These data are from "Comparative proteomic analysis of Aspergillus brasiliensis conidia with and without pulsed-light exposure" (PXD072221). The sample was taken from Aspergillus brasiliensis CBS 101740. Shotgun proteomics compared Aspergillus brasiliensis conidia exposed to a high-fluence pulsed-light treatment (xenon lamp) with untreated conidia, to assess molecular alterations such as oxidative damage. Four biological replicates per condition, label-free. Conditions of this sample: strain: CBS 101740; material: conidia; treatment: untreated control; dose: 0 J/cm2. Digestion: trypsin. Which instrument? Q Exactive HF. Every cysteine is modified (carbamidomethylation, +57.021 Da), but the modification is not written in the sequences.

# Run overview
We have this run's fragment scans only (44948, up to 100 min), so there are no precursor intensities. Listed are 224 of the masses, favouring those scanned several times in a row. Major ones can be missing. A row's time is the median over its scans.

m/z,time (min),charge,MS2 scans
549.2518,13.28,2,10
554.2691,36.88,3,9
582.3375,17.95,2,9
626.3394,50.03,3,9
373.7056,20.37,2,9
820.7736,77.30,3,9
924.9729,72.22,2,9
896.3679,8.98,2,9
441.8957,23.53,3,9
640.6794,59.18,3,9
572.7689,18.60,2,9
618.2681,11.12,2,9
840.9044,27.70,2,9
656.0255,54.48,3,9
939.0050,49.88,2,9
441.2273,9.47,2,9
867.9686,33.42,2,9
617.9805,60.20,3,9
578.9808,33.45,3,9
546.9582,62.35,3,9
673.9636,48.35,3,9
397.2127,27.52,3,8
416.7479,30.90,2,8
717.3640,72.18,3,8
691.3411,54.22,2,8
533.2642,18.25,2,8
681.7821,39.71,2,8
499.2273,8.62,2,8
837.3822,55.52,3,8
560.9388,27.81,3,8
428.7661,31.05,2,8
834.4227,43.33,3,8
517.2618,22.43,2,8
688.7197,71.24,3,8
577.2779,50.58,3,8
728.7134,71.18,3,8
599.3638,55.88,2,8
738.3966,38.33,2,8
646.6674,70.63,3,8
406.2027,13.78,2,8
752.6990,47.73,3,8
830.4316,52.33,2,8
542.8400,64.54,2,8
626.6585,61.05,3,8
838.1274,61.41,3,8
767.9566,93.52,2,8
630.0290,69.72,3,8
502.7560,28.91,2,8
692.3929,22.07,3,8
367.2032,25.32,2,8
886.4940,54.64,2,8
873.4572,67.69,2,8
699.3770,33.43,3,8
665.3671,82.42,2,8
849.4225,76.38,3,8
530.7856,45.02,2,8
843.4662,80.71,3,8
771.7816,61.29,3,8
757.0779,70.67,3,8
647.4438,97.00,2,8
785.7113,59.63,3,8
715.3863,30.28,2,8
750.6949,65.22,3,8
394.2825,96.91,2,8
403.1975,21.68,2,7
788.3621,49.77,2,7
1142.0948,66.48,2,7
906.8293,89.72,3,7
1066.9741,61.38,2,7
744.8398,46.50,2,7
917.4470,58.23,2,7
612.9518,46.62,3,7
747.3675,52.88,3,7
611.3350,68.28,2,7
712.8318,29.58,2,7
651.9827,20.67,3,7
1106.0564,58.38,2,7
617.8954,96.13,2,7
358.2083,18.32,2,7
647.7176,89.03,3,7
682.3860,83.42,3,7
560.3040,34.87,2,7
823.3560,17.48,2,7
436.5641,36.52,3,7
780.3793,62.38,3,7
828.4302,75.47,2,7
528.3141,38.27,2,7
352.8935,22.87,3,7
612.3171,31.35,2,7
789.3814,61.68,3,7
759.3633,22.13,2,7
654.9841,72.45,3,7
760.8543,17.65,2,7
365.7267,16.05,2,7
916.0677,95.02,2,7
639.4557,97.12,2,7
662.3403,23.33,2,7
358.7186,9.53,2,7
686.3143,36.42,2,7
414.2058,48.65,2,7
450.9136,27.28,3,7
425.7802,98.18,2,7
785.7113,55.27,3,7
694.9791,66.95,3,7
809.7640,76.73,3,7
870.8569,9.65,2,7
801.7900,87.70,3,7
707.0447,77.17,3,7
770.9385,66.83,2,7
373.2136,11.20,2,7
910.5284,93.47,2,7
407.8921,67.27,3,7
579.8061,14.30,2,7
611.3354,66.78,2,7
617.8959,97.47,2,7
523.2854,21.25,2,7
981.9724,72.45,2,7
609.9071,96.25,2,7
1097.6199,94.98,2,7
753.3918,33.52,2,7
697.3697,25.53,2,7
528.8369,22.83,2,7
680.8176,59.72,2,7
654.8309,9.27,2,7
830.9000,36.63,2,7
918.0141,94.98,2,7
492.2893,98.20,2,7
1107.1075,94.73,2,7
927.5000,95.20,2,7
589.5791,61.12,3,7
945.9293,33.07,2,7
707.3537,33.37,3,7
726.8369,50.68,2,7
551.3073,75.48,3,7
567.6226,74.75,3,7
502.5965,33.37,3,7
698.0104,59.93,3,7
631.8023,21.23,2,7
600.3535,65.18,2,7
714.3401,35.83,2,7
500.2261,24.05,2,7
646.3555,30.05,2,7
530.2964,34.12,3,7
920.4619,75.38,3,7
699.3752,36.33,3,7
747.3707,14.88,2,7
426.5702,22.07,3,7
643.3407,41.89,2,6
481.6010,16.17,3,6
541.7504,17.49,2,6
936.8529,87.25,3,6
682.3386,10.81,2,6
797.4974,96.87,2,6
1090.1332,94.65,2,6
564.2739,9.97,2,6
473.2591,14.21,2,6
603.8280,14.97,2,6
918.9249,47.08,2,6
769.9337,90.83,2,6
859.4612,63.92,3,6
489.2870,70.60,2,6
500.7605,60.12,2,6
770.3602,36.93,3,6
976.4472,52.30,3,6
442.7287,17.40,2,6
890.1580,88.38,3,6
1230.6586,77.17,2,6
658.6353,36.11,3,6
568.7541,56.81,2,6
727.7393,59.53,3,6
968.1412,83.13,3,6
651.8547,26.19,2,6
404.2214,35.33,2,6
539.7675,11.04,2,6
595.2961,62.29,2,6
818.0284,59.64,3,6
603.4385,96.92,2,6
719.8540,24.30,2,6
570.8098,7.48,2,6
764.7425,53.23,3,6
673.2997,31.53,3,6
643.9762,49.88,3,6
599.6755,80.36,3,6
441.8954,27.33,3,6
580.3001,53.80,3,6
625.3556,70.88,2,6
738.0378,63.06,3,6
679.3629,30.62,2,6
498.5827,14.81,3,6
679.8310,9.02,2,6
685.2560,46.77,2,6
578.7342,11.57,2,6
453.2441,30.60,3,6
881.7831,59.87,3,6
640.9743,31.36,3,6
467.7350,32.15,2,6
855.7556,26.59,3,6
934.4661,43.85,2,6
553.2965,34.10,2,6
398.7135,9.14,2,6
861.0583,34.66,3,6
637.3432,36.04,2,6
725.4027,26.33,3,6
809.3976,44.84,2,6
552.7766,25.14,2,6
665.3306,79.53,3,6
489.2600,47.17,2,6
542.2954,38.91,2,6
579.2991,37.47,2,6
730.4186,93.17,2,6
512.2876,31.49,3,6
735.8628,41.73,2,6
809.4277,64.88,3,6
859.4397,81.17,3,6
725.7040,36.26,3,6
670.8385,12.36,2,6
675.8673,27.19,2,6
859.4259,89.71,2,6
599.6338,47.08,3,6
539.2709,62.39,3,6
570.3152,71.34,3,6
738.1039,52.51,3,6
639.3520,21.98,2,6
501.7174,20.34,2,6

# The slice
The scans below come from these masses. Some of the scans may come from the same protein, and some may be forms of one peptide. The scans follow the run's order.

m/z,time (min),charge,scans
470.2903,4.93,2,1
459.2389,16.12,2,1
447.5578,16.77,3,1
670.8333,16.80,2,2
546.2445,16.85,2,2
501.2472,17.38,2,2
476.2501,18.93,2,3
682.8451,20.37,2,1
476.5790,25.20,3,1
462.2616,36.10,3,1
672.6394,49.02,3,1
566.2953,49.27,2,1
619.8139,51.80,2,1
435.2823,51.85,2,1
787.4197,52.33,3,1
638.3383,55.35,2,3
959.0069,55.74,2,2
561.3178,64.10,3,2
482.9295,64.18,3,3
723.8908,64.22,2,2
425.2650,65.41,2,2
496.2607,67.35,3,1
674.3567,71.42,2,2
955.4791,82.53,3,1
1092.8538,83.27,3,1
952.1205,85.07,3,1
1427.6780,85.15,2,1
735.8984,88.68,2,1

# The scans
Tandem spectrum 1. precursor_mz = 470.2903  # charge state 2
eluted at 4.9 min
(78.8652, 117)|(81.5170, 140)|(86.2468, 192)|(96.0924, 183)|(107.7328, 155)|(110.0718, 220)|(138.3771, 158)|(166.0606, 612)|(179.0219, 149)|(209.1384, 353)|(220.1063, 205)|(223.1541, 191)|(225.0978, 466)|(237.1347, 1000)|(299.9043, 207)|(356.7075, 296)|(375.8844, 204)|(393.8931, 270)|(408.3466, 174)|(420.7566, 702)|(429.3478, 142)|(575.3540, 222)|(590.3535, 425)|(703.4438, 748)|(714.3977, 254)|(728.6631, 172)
Identified fragments: 590.3535 [y5]; 703.4438 [y6]; 420.7566 [y7^2]; 237.1347 [b2]; 209.1384 [a2]; 110.0718 [imm(H)]
Candidates:
  VHLSTVRK, 90%
Protein: Glutamate decarboxylase (ASPBRDRAFT_46120, A0A1L9UAY6)

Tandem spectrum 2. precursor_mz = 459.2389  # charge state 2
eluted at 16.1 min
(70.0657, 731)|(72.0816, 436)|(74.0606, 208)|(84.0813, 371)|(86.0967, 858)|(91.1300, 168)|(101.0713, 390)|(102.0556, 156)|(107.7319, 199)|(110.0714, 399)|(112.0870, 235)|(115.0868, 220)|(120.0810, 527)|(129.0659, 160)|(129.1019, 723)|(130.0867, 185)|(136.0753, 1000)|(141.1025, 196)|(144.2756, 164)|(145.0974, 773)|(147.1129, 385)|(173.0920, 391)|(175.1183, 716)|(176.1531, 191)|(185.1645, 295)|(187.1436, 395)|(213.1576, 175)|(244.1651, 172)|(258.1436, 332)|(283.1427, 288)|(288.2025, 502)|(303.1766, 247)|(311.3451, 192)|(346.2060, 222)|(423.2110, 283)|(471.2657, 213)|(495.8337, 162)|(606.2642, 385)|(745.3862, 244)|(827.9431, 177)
Identified fragments: 175.1183 [y1]; 288.2025 [y2]; 745.3862 [y6]; 173.0920 [b2]; 74.0606 [a1]; 145.0974 [a2]; 72.0816 [imm(V)]; 86.0967 [imm(L/I)]; 102.0556 [imm(E)]; 112.0870 [imm(R-17)]
Candidates:
  TAENVDLR, 40%
  another sequence or form, 60%
Protein: T-complex protein 1 subunit delta (ASPBRDRAFT_116830, A0A1L9UVB0), if the peptide is right

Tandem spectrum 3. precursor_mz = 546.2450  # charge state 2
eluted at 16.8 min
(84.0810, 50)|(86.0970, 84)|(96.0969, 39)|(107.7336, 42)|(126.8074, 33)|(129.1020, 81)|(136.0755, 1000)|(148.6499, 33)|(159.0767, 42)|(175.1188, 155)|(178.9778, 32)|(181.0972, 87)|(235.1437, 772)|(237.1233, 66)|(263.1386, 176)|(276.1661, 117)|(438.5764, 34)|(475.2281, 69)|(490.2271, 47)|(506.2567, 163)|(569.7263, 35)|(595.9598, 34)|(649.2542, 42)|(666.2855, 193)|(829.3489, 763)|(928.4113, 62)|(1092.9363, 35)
Identified fragments: 175.1188 [y1]; 276.1661 [y2]; 506.2567 [y4]; 666.2855 [y5]; 829.3489 [y6]; 928.4113 [y7]; 263.1386 [b2]; 649.2542 [y5-17]; 235.1437 [a2]; 136.0755 [imm(Y)]
Candidates:
  YVYCTETR, 99%
Protein: Glutamate decarboxylase (ASPBRDRAFT_46120, A0A1L9UAY6)

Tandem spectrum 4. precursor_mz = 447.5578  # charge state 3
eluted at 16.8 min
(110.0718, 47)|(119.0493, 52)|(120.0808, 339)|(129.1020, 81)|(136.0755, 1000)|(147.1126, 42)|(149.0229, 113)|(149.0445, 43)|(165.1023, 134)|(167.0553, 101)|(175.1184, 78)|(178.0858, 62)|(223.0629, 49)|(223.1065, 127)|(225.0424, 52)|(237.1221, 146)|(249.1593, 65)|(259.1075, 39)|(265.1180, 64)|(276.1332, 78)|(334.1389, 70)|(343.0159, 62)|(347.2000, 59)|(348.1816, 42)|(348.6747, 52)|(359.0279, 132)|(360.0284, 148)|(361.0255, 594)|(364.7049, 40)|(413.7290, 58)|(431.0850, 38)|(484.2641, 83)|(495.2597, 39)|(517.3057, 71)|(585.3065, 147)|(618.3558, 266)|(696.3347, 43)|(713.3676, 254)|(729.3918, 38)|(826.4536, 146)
Identified fragments: 175.1184 [y1]; 347.2000 [y3]; 484.2641 [y4]; 585.3065 [y5]; 713.3676 [y6]; 826.4536 [y7]; 413.7290 [y7^2]; 495.2597 [y8^2]; 165.1023 [y3-18^2]; 696.3347 [y6-17]; 348.1816 [y6-18^2]; 348.6747 [y6-17^2]; 334.1389 [b3-18]; 223.1065 [a2]; 237.1221 [internal TY-28]; 265.1180 [internal TY]; 110.0718 [imm(H)]; 136.0755 [imm(Y)]
Candidates:
  YSTYIQTHATR, 99%
Protein: Glutamate decarboxylase (ASPBRDRAFT_46120, A0A1L9UAY6)

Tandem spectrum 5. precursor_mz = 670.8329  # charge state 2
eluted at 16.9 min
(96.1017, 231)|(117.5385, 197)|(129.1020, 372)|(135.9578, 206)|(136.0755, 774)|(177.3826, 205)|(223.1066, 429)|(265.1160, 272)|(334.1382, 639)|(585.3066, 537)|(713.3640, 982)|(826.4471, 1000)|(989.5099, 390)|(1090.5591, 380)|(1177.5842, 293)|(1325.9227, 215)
Same neutral mass as scan 4, in a different charge state and at about the same time. The peaks in common include that scan's y5, y6 and y7.
Identified fragments: 585.3066 [y5]; 713.3640 [y6]; 826.4471 [y7]; 989.5099 [y8]; 1090.5591 [y9]; 1177.5842 [y10]; 334.1382 [b3-18]; 223.1066 [a2]; 265.1160 [internal TY]; 136.0755 [imm(Y)]
Candidates:
  YSTYIQTHATR, 99%
Protein: Glutamate decarboxylase (ASPBRDRAFT_46120, A0A1L9UAY6)

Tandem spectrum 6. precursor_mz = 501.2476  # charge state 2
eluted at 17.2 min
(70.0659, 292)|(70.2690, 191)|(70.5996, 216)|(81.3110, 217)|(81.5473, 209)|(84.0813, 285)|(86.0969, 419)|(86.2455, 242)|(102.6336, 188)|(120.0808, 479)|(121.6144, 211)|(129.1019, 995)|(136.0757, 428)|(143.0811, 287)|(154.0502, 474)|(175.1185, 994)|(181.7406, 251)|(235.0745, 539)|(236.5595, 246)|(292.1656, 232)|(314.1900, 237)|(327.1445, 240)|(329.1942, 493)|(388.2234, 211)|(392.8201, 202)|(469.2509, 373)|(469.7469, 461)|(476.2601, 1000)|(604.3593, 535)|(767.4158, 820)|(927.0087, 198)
Identified fragments: 175.1185 [y1]; 329.1942 [y3]; 476.2601 [y4]; 604.3593 [y5]; 767.4158 [y6]; 235.0745 [b2]; 469.2509 [parent-64^2]; 292.1656 [internal YK]; 70.0659 [imm(P)]; 84.0813 [imm(K-17)]; 120.0808 [imm(F)]; 136.0757 [imm(Y)]
Candidates:
  SM(ox)YKFPGR, 99%
Protein: Uncharacterized protein (ASPBRDRAFT_186543, A0A1L9U6M8)

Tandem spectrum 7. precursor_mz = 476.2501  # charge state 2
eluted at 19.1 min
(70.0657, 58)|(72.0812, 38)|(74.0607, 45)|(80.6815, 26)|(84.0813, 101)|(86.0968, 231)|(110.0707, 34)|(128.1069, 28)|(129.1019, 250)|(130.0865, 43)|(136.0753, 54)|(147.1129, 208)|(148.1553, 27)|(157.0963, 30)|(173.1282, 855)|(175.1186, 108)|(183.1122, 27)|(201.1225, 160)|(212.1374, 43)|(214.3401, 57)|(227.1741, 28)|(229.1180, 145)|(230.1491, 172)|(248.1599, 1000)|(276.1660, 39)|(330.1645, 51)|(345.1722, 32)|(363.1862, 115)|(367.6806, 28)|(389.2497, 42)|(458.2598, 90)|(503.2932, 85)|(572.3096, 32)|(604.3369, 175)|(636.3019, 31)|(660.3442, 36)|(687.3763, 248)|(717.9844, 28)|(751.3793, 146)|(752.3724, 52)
Identified fragments: 175.1186 [y1]; 276.1660 [y2]; 389.2497 [y3]; 503.2932 [y4]; 604.3369 [y5]; 751.3793 [y6]; 201.1225 [b2]; 687.3763 [y6-64]; 367.6806 [y6-17^2]; 183.1122 [b2-18]; 173.1282 [a2]; 74.0607 [imm(T)]; 86.0968 [imm(L/I)]
Candidates:
  SIM(ox)TNLTR, 99%
Protein: Glutamate decarboxylase (ASPBRDRAFT_46120, A0A1L9UAY6)

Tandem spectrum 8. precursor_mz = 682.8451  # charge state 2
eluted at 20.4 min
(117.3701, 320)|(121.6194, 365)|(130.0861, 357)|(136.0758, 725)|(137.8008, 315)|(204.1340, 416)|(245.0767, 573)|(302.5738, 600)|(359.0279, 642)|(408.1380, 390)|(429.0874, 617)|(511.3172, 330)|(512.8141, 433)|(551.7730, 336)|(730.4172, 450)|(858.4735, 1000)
Identified fragments: 204.1340 [y2]; 730.4172 [y6]; 858.4735 [y7]; 245.0767 [b2]; 408.1380 [b3]; 130.0861 [y1-17]; 136.0758 [imm(Y)]
Candidates:
  EDYVQLRQEGK, 99%
Protein: Uncharacterized protein (ASPBRDRAFT_186543, A0A1L9U6M8)

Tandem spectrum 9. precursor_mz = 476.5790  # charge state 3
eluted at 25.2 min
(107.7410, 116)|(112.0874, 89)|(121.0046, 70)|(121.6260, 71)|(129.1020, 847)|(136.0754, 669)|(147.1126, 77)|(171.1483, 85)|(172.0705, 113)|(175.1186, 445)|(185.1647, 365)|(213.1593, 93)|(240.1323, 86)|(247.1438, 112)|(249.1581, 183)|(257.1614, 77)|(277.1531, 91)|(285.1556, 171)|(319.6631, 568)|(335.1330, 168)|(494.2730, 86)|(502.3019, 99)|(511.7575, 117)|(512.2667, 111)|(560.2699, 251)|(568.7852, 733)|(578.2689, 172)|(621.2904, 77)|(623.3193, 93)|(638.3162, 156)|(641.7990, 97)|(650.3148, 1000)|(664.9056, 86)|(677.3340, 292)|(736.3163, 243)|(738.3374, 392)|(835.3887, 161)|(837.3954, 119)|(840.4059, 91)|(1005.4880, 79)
Identified fragments: 175.1186 [y1]; 638.3162 [y4]; 319.6631 [y4^2]; 511.7575 [y8^2]; 568.7852 [y9^2]; 650.3148 [y10^2]; 621.2904 [y4-17]; 736.3163 [y5-17]; 835.3887 [y6-17]; 1005.4880 [y8-17]; 560.2699 [y9-17^2]; 641.7990 [y10-17^2]; 172.0705 [internal NG]; 185.1647 [internal IV-28]; 213.1593 [internal IV]; 285.1556 [internal NGI]; 335.1330 [internal YNG]; 112.0874 [imm(R-17)]; 136.0754 [imm(Y)]
Candidates:
  KYNGIVDCFRR, 99%
Protein: ADP/ATP translocase (ASPBRDRAFT_44794, A0A1L9UFY7)

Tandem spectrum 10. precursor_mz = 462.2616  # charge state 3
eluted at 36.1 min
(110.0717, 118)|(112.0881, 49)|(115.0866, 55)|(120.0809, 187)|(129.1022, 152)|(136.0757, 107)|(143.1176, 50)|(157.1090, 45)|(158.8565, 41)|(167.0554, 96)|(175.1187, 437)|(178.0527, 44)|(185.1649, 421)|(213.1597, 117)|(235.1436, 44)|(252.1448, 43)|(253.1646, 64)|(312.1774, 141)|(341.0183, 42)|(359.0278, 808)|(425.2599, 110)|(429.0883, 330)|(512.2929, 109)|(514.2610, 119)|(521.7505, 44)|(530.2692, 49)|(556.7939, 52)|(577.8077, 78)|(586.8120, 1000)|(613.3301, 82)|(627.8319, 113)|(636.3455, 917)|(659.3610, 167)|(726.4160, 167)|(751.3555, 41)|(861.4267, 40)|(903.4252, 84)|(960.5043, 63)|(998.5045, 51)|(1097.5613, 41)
Identified fragments: 175.1187 [y1]; 312.1774 [y2]; 425.2599 [y3]; 512.2929 [y4]; 659.3610 [y5]; 903.4252 [y7]; 530.2692 [y8^2]; 586.8120 [y9^2]; 636.3455 [y10^2]; 213.1597 [b2]; 726.4160 [b6]; 960.5043 [b8]; 157.1090 [y1-18]; 521.7505 [y8-17^2]; 577.8077 [y9-18^2]; 627.8319 [y10-17^2]; 185.1649 [a2]; 514.2610 [internal LRED]; 110.0717 [imm(H)]; 112.0881 [imm(R-17)]; 120.0809 [imm(F)]
Candidates:
  IVLREDFSLHR, 99%
Protein: Glutamate decarboxylase (ASPBRDRAFT_46120, A0A1L9UAY6)

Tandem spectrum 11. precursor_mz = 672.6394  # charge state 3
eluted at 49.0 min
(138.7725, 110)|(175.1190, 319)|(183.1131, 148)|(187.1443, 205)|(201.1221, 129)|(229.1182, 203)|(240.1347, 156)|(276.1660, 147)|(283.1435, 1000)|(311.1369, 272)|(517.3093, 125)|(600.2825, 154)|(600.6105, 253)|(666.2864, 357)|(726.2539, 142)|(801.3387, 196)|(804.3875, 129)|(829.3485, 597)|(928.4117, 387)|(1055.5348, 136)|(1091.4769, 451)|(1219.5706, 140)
Against scan 3, the neutral mass is about 924.42 Da heavier. Recurring here: that scan's y1, y2, y5, y6 and y7.
Identified fragments: 175.1190 [y1]; 276.1660 [y2]; 666.2864 [y5]; 829.3485 [y6]; 928.4117 [y7]; 1091.4769 [y8]; 1219.5706 [y9]; 311.1369 [b2]; 283.1435 [a2]; 201.1221 [internal EV-28]; 229.1182 [internal EV]
Candidates:
  YFEVEEKYVYCTETR, 99%
Protein: Glutamate decarboxylase (ASPBRDRAFT_46120, A0A1L9UAY6)

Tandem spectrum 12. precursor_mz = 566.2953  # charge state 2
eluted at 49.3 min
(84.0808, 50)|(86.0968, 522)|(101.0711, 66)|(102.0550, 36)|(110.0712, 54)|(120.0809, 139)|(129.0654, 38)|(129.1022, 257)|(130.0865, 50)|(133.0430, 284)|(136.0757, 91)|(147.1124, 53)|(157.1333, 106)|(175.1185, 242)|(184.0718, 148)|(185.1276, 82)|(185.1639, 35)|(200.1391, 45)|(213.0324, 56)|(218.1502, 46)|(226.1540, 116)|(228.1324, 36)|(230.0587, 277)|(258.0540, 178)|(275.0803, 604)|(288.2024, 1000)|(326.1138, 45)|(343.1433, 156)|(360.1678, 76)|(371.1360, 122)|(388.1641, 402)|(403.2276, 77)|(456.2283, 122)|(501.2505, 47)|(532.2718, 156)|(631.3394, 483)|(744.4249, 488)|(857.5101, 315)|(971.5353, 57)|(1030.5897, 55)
Identified fragments: 175.1185 [y1]; 288.2024 [y2]; 403.2276 [y3]; 532.2718 [y4]; 631.3394 [y5]; 744.4249 [y6]; 857.5101 [y7]; 275.0803 [b2]; 388.1641 [b3]; 501.2505 [b4]; 258.0540 [b2-17]; 371.1360 [b3-17]; 133.0430 [a1]; 360.1678 [a3]; 200.1391 [internal NL-28]; 228.1324 [internal NL]; 86.0968 [imm(L/I)]; 102.0550 [imm(E)]
Candidates:
  CNLLVEDIR, 99%
Protein: Glutamate decarboxylase (ASPBRDRAFT_46120, A0A1L9UAY6)

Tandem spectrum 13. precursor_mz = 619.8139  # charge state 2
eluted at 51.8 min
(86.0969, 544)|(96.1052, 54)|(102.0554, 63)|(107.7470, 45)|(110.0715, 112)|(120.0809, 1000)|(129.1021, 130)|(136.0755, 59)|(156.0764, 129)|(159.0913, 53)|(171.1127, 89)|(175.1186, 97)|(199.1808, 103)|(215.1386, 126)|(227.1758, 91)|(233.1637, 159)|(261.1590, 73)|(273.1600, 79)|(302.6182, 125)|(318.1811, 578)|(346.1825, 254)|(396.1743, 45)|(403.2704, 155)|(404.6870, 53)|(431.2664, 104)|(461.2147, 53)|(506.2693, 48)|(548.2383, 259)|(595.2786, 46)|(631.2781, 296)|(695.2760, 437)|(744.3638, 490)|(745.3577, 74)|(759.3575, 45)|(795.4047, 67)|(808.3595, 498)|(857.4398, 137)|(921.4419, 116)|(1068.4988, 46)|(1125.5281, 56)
Identified fragments: 175.1186 [y1]; 346.1825 [y4]; 461.2147 [y5]; 548.2383 [y6]; 695.2760 [y7]; 808.3595 [y8]; 404.6870 [y8^2]; 921.4419 [y9]; 1068.4988 [y10]; 1125.5281 [y11]; 171.1127 [b2]; 318.1811 [b3]; 431.2664 [b4]; 631.2781 [y7-64]; 744.3638 [y8-64]; 396.1743 [y8-17^2]; 857.4398 [y9-64]; 403.2704 [a4]; 199.1808 [internal II-28]; 227.1758 [internal II]; 233.1637 [internal FI-28]; 261.1590 [internal FI]; 86.0969 [imm(L/I)]; 120.0809 [imm(F)]
Candidates:
  LGFIIM(ox)SDGGGR, 99%
Protein: Glutamate decarboxylase (ASPBRDRAFT_46120, A0A1L9UAY6)

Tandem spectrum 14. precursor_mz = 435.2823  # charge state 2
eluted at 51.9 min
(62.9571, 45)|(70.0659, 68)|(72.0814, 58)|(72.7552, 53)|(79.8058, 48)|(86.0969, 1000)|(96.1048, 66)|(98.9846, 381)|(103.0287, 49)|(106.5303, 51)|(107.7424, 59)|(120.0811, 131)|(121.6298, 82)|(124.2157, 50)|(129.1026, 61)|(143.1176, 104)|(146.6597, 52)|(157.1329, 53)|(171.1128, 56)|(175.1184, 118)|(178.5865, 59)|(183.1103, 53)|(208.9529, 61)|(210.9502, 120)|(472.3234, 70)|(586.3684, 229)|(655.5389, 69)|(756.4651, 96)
Identified fragments: 175.1184 [y1]; 472.3234 [y4]; 586.3684 [y5]; 756.4651 [y7]; 171.1128 [b2]; 143.1176 [a2]; 86.0969 [imm(L/I)]
Candidates:
  LGINALIR, 70%
  VALNILAR, 25%
More than one sequence is compatible with the scan.
Protein: Glycogen debranching enzyme (ASPBRDRAFT_52864, A0A1L9UTH3), if the peptide is right

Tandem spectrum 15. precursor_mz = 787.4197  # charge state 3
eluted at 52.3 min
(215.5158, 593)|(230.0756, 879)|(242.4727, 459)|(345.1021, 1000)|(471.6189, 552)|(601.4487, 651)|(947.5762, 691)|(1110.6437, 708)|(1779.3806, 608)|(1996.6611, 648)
Identified fragments: 947.5762 [y8]; 1110.6437 [y9]; 230.0756 [b2]; 345.1021 [b3]
Candidates:
  NDDLPGLAGPGLEYPTIHKPVR via the M+1 peak, 60%
  another sequence or form, 40%
Protein: Cytochrome P450 monooxygenase (ASPBRDRAFT_34951, A0A1L9U4A4), if the peptide is right

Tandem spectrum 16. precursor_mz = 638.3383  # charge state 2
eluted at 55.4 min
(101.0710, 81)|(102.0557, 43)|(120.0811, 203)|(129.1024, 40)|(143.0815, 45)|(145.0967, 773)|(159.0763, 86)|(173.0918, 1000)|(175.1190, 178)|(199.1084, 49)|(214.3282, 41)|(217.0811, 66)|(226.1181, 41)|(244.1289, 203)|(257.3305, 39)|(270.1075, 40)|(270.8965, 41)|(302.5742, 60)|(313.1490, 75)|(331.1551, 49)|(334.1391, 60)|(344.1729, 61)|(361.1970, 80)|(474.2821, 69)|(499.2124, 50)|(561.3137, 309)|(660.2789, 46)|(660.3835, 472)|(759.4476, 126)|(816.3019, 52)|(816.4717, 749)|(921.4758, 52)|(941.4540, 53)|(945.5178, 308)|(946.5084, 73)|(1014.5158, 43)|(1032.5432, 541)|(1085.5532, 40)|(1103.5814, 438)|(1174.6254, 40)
Identified fragments: 175.1190 [y1]; 361.1970 [y2]; 474.2821 [y3]; 561.3137 [y4]; 660.3835 [y5]; 759.4476 [y6]; 816.4717 [y7]; 945.5178 [y8]; 1032.5432 [y9]; 1103.5814 [y10]; 1174.6254 [y11]; 173.0918 [b2]; 244.1289 [b3]; 344.1729 [y2-17]; 226.1181 [b3-18]; 313.1490 [b4-18]; 499.2124 [b6-18]; 145.0967 [a2]; 143.0815 [internal AA]; 159.0763 [internal AS]; 217.0811 [internal SE]; 102.0557 [imm(E)]
Candidates:
  TAASEGVVSLWR, 99%
Protein: ADP/ATP translocase (ASPBRDRAFT_44794, A0A1L9UFY7)

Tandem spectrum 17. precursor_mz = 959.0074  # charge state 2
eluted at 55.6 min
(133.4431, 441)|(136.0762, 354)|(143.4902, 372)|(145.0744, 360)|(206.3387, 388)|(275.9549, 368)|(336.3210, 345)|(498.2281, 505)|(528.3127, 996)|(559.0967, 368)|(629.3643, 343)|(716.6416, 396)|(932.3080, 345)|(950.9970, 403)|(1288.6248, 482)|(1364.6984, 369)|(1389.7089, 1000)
Identified fragments: 528.3127 [y5]; 629.3643 [y6]; 498.2281 [b4]; 1389.7089 [b12]; 136.0762 [imm(Y)]
Candidates:
  (ac)-SRPDITLYTAQTPNGIK, 60%
  another sequence or form, 40%
Protein: Glutathione S-transferase (ASPBRDRAFT_38559, A0A1L9UWS4), if the peptide is right

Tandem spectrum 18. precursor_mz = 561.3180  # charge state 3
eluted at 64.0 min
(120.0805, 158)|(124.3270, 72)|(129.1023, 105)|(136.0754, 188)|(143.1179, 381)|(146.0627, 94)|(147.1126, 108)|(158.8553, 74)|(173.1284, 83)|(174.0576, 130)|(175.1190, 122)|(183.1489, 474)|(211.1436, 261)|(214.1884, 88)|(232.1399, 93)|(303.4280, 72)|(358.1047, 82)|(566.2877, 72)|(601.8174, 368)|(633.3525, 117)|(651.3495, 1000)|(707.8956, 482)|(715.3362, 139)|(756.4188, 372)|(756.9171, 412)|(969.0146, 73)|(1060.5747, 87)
Identified fragments: 175.1190 [y1]; 232.1399 [y2]; 715.3362 [y6]; 601.8174 [y10^2]; 651.3495 [y11^2]; 707.8956 [y12^2]; 756.4188 [y13^2]; 143.1179 [a2]; 183.1489 [internal LP-28]; 211.1436 [internal LP]; 120.0805 [imm(F)]; 756.9171 [y13^2 13C]
Candidates:
  GLPLVAFRLPEQEGR, 99%
Protein: Glutamate decarboxylase (ASPBRDRAFT_46120, A0A1L9UAY6)

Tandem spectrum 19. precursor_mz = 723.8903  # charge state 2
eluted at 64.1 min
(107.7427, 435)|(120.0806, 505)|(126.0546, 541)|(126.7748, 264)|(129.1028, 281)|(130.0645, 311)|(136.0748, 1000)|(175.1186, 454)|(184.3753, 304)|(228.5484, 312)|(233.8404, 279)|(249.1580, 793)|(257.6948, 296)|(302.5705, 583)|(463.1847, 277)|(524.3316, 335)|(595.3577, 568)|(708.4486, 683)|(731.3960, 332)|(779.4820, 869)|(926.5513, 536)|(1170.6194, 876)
Identified fragments: 175.1186 [y1]; 524.3316 [y4]; 595.3577 [y5]; 708.4486 [y6]; 779.4820 [y7]; 926.5513 [y8]; 1170.6194 [y10]; 249.1580 [a2]; 120.0806 [imm(F)]; 136.0748 [imm(Y)]
Candidates:
  LYDEFALAHVLR, 99%
Protein: Glutamate decarboxylase (ASPBRDRAFT_46120, A0A1L9UAY6)

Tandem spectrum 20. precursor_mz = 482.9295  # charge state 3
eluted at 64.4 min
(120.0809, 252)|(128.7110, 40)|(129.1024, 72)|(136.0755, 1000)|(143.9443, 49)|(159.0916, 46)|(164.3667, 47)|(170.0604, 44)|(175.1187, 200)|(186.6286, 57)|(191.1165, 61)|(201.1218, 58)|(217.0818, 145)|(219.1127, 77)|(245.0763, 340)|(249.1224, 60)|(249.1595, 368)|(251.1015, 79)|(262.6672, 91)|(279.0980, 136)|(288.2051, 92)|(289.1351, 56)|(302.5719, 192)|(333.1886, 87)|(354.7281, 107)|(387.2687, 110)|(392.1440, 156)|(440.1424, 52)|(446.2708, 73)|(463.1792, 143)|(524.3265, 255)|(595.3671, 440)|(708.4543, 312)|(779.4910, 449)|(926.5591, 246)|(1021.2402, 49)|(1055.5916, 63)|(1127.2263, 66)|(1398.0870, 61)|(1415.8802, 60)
The same neutral mass as scan 19, at another charge and at about the same time. Shared peaks include that scan's y1, y4, y5, y6, y7 and y8.
Identified fragments: 175.1187 [y1]; 288.2051 [y2]; 387.2687 [y3]; 524.3265 [y4]; 262.6672 [y4^2]; 595.3671 [y5]; 708.4543 [y6]; 354.7281 [y6^2]; 779.4910 [y7]; 926.5591 [y8]; 1055.5916 [y9]; 249.1595 [a2]; 191.1165 [internal FA-28]; 217.0818 [internal DE-28]; 219.1127 [internal FA]; 245.0763 [internal DE]; 251.1015 [internal YD-28]; 279.0980 [internal YD]; 392.1440 [internal DEF]; 463.1792 [internal DEFA]; 120.0809 [imm(F)]; 136.0755 [imm(Y)]
Candidates:
  LYDEFALAHVLR, 99%
Protein: Glutamate decarboxylase (ASPBRDRAFT_46120, A0A1L9UAY6)

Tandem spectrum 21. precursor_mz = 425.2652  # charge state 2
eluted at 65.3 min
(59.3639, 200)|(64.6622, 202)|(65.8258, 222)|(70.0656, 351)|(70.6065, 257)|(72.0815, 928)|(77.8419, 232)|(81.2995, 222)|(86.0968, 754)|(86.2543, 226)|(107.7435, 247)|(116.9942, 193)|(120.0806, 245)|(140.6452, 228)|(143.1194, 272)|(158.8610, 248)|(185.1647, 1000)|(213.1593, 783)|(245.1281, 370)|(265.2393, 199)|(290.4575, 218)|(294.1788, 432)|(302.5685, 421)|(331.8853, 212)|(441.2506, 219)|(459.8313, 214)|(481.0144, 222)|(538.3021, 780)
Identified fragments: 294.1788 [y2]; 441.2506 [y3]; 538.3021 [y4]; 213.1593 [b2]; 185.1647 [a2]; 245.1281 [internal PF]; 70.0656 [imm(P)]; 72.0815 [imm(V)]; 86.0968 [imm(L/I)]; 120.0806 [imm(F)]
Candidates:
  VLVPFFK, 95%
Protein: Cytochrome P450 monooxygenase (ASPBRDRAFT_34951, A0A1L9U4A4)

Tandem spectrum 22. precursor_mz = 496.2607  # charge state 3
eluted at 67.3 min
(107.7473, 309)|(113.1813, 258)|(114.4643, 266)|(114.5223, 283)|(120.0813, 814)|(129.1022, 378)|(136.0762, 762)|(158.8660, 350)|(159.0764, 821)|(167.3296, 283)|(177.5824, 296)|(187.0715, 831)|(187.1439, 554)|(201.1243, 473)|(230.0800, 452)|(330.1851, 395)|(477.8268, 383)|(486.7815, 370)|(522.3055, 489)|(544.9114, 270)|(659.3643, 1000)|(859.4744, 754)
Identified fragments: 522.3055 [y4]; 659.3643 [y5]; 330.1851 [y5^2]; 859.4744 [y7]; 486.7815 [y8^2]; 187.0715 [b2]; 159.0764 [a2]; 201.1243 [internal LS]; 120.0813 [imm(F)]
Candidates:
  DAVNDLSLHFLSR, 90%
Protein: T-complex protein 1 subunit delta (ASPBRDRAFT_116830, A0A1L9UVB0)

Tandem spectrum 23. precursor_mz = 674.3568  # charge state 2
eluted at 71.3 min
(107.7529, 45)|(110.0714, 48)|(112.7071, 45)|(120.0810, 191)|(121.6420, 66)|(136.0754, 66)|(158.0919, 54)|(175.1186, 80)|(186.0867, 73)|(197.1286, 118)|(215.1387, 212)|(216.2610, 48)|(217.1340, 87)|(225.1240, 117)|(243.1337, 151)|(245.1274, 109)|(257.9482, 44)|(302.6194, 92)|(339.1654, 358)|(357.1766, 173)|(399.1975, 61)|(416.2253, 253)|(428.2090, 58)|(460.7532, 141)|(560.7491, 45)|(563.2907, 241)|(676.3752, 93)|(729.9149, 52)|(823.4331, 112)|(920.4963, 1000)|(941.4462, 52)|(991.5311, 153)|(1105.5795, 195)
Identified fragments: 175.1186 [y1]; 416.2253 [y4]; 563.2907 [y5]; 676.3752 [y6]; 823.4331 [y7]; 920.4963 [y8]; 460.7532 [y8^2]; 991.5311 [y9]; 1105.5795 [y10]; 243.1337 [b2]; 357.1766 [b3]; 428.2090 [b4]; 158.0919 [y1-17]; 245.1274 [y2-17]; 399.1975 [y4-17]; 225.1240 [b2-18]; 339.1654 [b3-18]; 215.1387 [a2]; 186.0867 [internal NA]; 120.0810 [imm(F)]
Candidates:
  ELNAPFIFPGSR, 99%
Protein: PRISE-like Rossmann-fold domain-containing protein (ASPBRDRAFT_145639, A0A1L9UXZ7)

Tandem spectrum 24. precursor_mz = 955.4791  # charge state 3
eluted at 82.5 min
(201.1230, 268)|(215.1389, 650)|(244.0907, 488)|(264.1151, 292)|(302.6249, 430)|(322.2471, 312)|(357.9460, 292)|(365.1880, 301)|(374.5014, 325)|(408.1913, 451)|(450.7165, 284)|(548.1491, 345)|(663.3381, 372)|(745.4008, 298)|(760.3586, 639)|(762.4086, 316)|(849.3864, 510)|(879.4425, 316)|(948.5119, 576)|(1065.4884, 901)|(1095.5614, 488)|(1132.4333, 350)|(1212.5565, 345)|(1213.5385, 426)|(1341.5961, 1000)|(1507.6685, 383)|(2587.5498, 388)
Identified fragments: nothing assigned
Candidates: unassigned

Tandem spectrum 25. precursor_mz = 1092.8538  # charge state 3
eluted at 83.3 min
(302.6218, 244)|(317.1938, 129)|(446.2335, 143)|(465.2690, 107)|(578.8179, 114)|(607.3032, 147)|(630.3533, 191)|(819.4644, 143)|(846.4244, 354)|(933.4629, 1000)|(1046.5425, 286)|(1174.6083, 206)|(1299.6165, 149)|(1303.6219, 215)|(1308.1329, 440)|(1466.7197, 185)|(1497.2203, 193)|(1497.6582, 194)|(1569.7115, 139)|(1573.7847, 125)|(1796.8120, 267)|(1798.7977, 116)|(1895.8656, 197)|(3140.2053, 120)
Identified fragments: 317.1938 [y3]; 446.2335 [y4]; 630.3533 [y6]; 846.4244 [y8]; 933.4629 [y9]; 1046.5425 [y10]; 1174.6083 [y11]; 1303.6219 [y12]; 1466.7197 [y13]; 1796.8120 [y16]; 1895.8656 [y17]; 1308.1329 [y23^2]; 1299.6165 [y23-17^2]; 607.3032 [internal PLCVH]
Candidates:
  ANVDDFPLCVHLVSNEYEQLSSEALEAAR, 90%
Protein: Uncharacterized protein (ASPBRDRAFT_186543, A0A1L9U6M8)

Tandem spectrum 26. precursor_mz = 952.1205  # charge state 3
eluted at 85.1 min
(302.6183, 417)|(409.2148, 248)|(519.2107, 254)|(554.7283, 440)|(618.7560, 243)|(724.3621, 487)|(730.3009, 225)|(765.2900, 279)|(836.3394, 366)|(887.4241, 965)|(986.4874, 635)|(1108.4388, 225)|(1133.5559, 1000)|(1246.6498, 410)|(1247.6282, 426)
Identified fragments: 409.2148 [y3]; 724.3621 [y6]; 887.4241 [y7]; 986.4874 [y8]; 1133.5559 [y9]; 1246.6498 [y10]; 765.2900 [b6]; 836.3394 [b7]; 1108.4388 [b11]
Candidates:
  WM(ox)M(ox)GNLASGGAAGATSLLFVYSLDYAR, 90%
Protein: ADP/ATP translocase (ASPBRDRAFT_44794, A0A1L9UFY7)

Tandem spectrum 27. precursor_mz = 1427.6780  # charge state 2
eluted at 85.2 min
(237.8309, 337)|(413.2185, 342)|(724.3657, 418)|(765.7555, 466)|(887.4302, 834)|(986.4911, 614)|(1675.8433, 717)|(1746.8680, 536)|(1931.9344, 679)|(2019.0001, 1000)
Same neutral mass as scan 26, at another charge and at about the same time. The peaks in common include scan 26's y6, y7 and y8.
Identified fragments: 724.3657 [y6]; 887.4302 [y7]; 986.4911 [y8]; 1675.8433 [y15]; 2019.0001 [y20]
Candidates:
  WM(ox)M(ox)GNLASGGAAGATSLLFVYSLDYAR, 60%
  another sequence or form, 40%
Protein: ADP/ATP translocase (ASPBRDRAFT_44794, A0A1L9UFY7), if the peptide is right

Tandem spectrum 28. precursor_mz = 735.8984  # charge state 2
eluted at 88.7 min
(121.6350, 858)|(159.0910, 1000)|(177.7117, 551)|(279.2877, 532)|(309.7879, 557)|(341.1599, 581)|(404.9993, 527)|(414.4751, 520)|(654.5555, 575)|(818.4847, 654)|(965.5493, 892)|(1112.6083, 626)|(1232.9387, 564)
Identified fragments: 818.4847 [y7]; 965.5493 [y8]; 1112.6083 [y9]; 341.1599 [b3-18]; 159.0910 [imm(W)]
Candidates:
  ATWFFLNFVLGR, 90%
Protein: PRISE-like Rossmann-fold domain-containing protein (ASPBRDRAFT_145639, A0A1L9UXZ7)

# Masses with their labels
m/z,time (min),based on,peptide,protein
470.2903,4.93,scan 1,VHLSTVRK,Glutamate decarboxylase (A0A1L9UAY6)
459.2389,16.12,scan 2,TAENVDLR (only a guess),"T-complex protein 1 subunit delta (A0A1L9UVB0), if the peptide is right"
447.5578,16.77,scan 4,YSTYIQTHATR,Glutamate decarboxylase (A0A1L9UAY6)
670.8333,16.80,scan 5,YSTYIQTHATR,Glutamate decarboxylase (A0A1L9UAY6)
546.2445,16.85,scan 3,YVYCTETR,Glutamate decarboxylase (A0A1L9UAY6)
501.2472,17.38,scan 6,SM(ox)YKFPGR,Uncharacterized protein (A0A1L9U6M8)
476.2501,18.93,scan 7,SIM(ox)TNLTR,Glutamate decarboxylase (A0A1L9UAY6)
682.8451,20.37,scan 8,EDYVQLRQEGK,Uncharacterized protein (A0A1L9U6M8)
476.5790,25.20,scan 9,KYNGIVDCFRR,ADP/ATP translocase (A0A1L9UFY7)
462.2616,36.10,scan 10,IVLREDFSLHR,Glutamate decarboxylase (A0A1L9UAY6)
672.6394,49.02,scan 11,YFEVEEKYVYCTETR,Glutamate decarboxylase (A0A1L9UAY6)
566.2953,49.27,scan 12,CNLLVEDIR,Glutamate decarboxylase (A0A1L9UAY6)
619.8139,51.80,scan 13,LGFIIM(ox)SDGGGR,Glutamate decarboxylase (A0A1L9UAY6)
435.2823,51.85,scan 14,LGINALIR (uncertain),"Glycogen debranching enzyme (A0A1L9UTH3), if the peptide is right"
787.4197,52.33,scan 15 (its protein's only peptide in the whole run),NDDLPGLAGPGLEYPTIHKPVR via the M+1 peak (uncertain),"Cytochrome P450 monooxygenase (A0A1L9U4A4), if the peptide is right (rests on one peptide)"
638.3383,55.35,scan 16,TAASEGVVSLWR,ADP/ATP translocase (A0A1L9UFY7)
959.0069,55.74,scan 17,(ac)-SRPDITLYTAQTPNGIK (uncertain),"Glutathione S-transferase (A0A1L9UWS4), if the peptide is right"
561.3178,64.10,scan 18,GLPLVAFRLPEQEGR,Glutamate decarboxylase (A0A1L9UAY6)
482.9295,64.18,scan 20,LYDEFALAHVLR,Glutamate decarboxylase (A0A1L9UAY6)
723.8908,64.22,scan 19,LYDEFALAHVLR,Glutamate decarboxylase (A0A1L9UAY6)
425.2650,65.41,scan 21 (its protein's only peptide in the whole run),VLVPFFK,Cytochrome P450 monooxygenase (A0A1L9U4A4) (rests on one peptide)
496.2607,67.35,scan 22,DAVNDLSLHFLSR,T-complex protein 1 subunit delta (A0A1L9UVB0)
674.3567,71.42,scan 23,ELNAPFIFPGSR,PRISE-like Rossmann-fold domain-containing protein (A0A1L9UXZ7)
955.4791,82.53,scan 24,not assigned,-
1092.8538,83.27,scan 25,ANVDDFPLCVHLVSNEYEQLSSEALEAAR,Uncharacterized protein (A0A1L9U6M8)
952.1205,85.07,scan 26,WM(ox)M(ox)GNLASGGAAGATSLLFVYSLDYAR,ADP/ATP translocase (A0A1L9UFY7)
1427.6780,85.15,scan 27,WM(ox)M(ox)GNLASGGAAGATSLLFVYSLDYAR (uncertain),"ADP/ATP translocase (A0A1L9UFY7), if the peptide is right"
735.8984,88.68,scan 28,ATWFFLNFVLGR,PRISE-like Rossmann-fold domain-containing protein (A0A1L9UXZ7)

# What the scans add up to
- Scans 1, 3, 4, 5, 7, 10, 11, 12, 13, 18, 19 and 20: 10 peptides of Glutamate decarboxylase (ASPBRDRAFT_46120, A0A1L9UAY6). These scans cover residues 2-9, 192-206, 357-364, 376-414, 437-456 and 473-483 of its 509 residues.
- Scans 6, 8 and 25: 3 peptides of Uncharacterized protein (ASPBRDRAFT_186543, A0A1L9U6M8). These scans cover residues 41-69, 155-162 and 179-189 of its 223 residues.
- Scans 9, 16 and 26: 3 peptides of ADP/ATP translocase (ASPBRDRAFT_44794, A0A1L9UFY7). These scans cover residues 10-32 and 71-97 of its 267 residues. Scan 27 may belong here too.
- Scans 23 and 28: 2 peptides of PRISE-like Rossmann-fold domain-containing protein (ASPBRDRAFT_145639, A0A1L9UXZ7). These scans cover residues 201-212 and 345-356 of its 401 residues.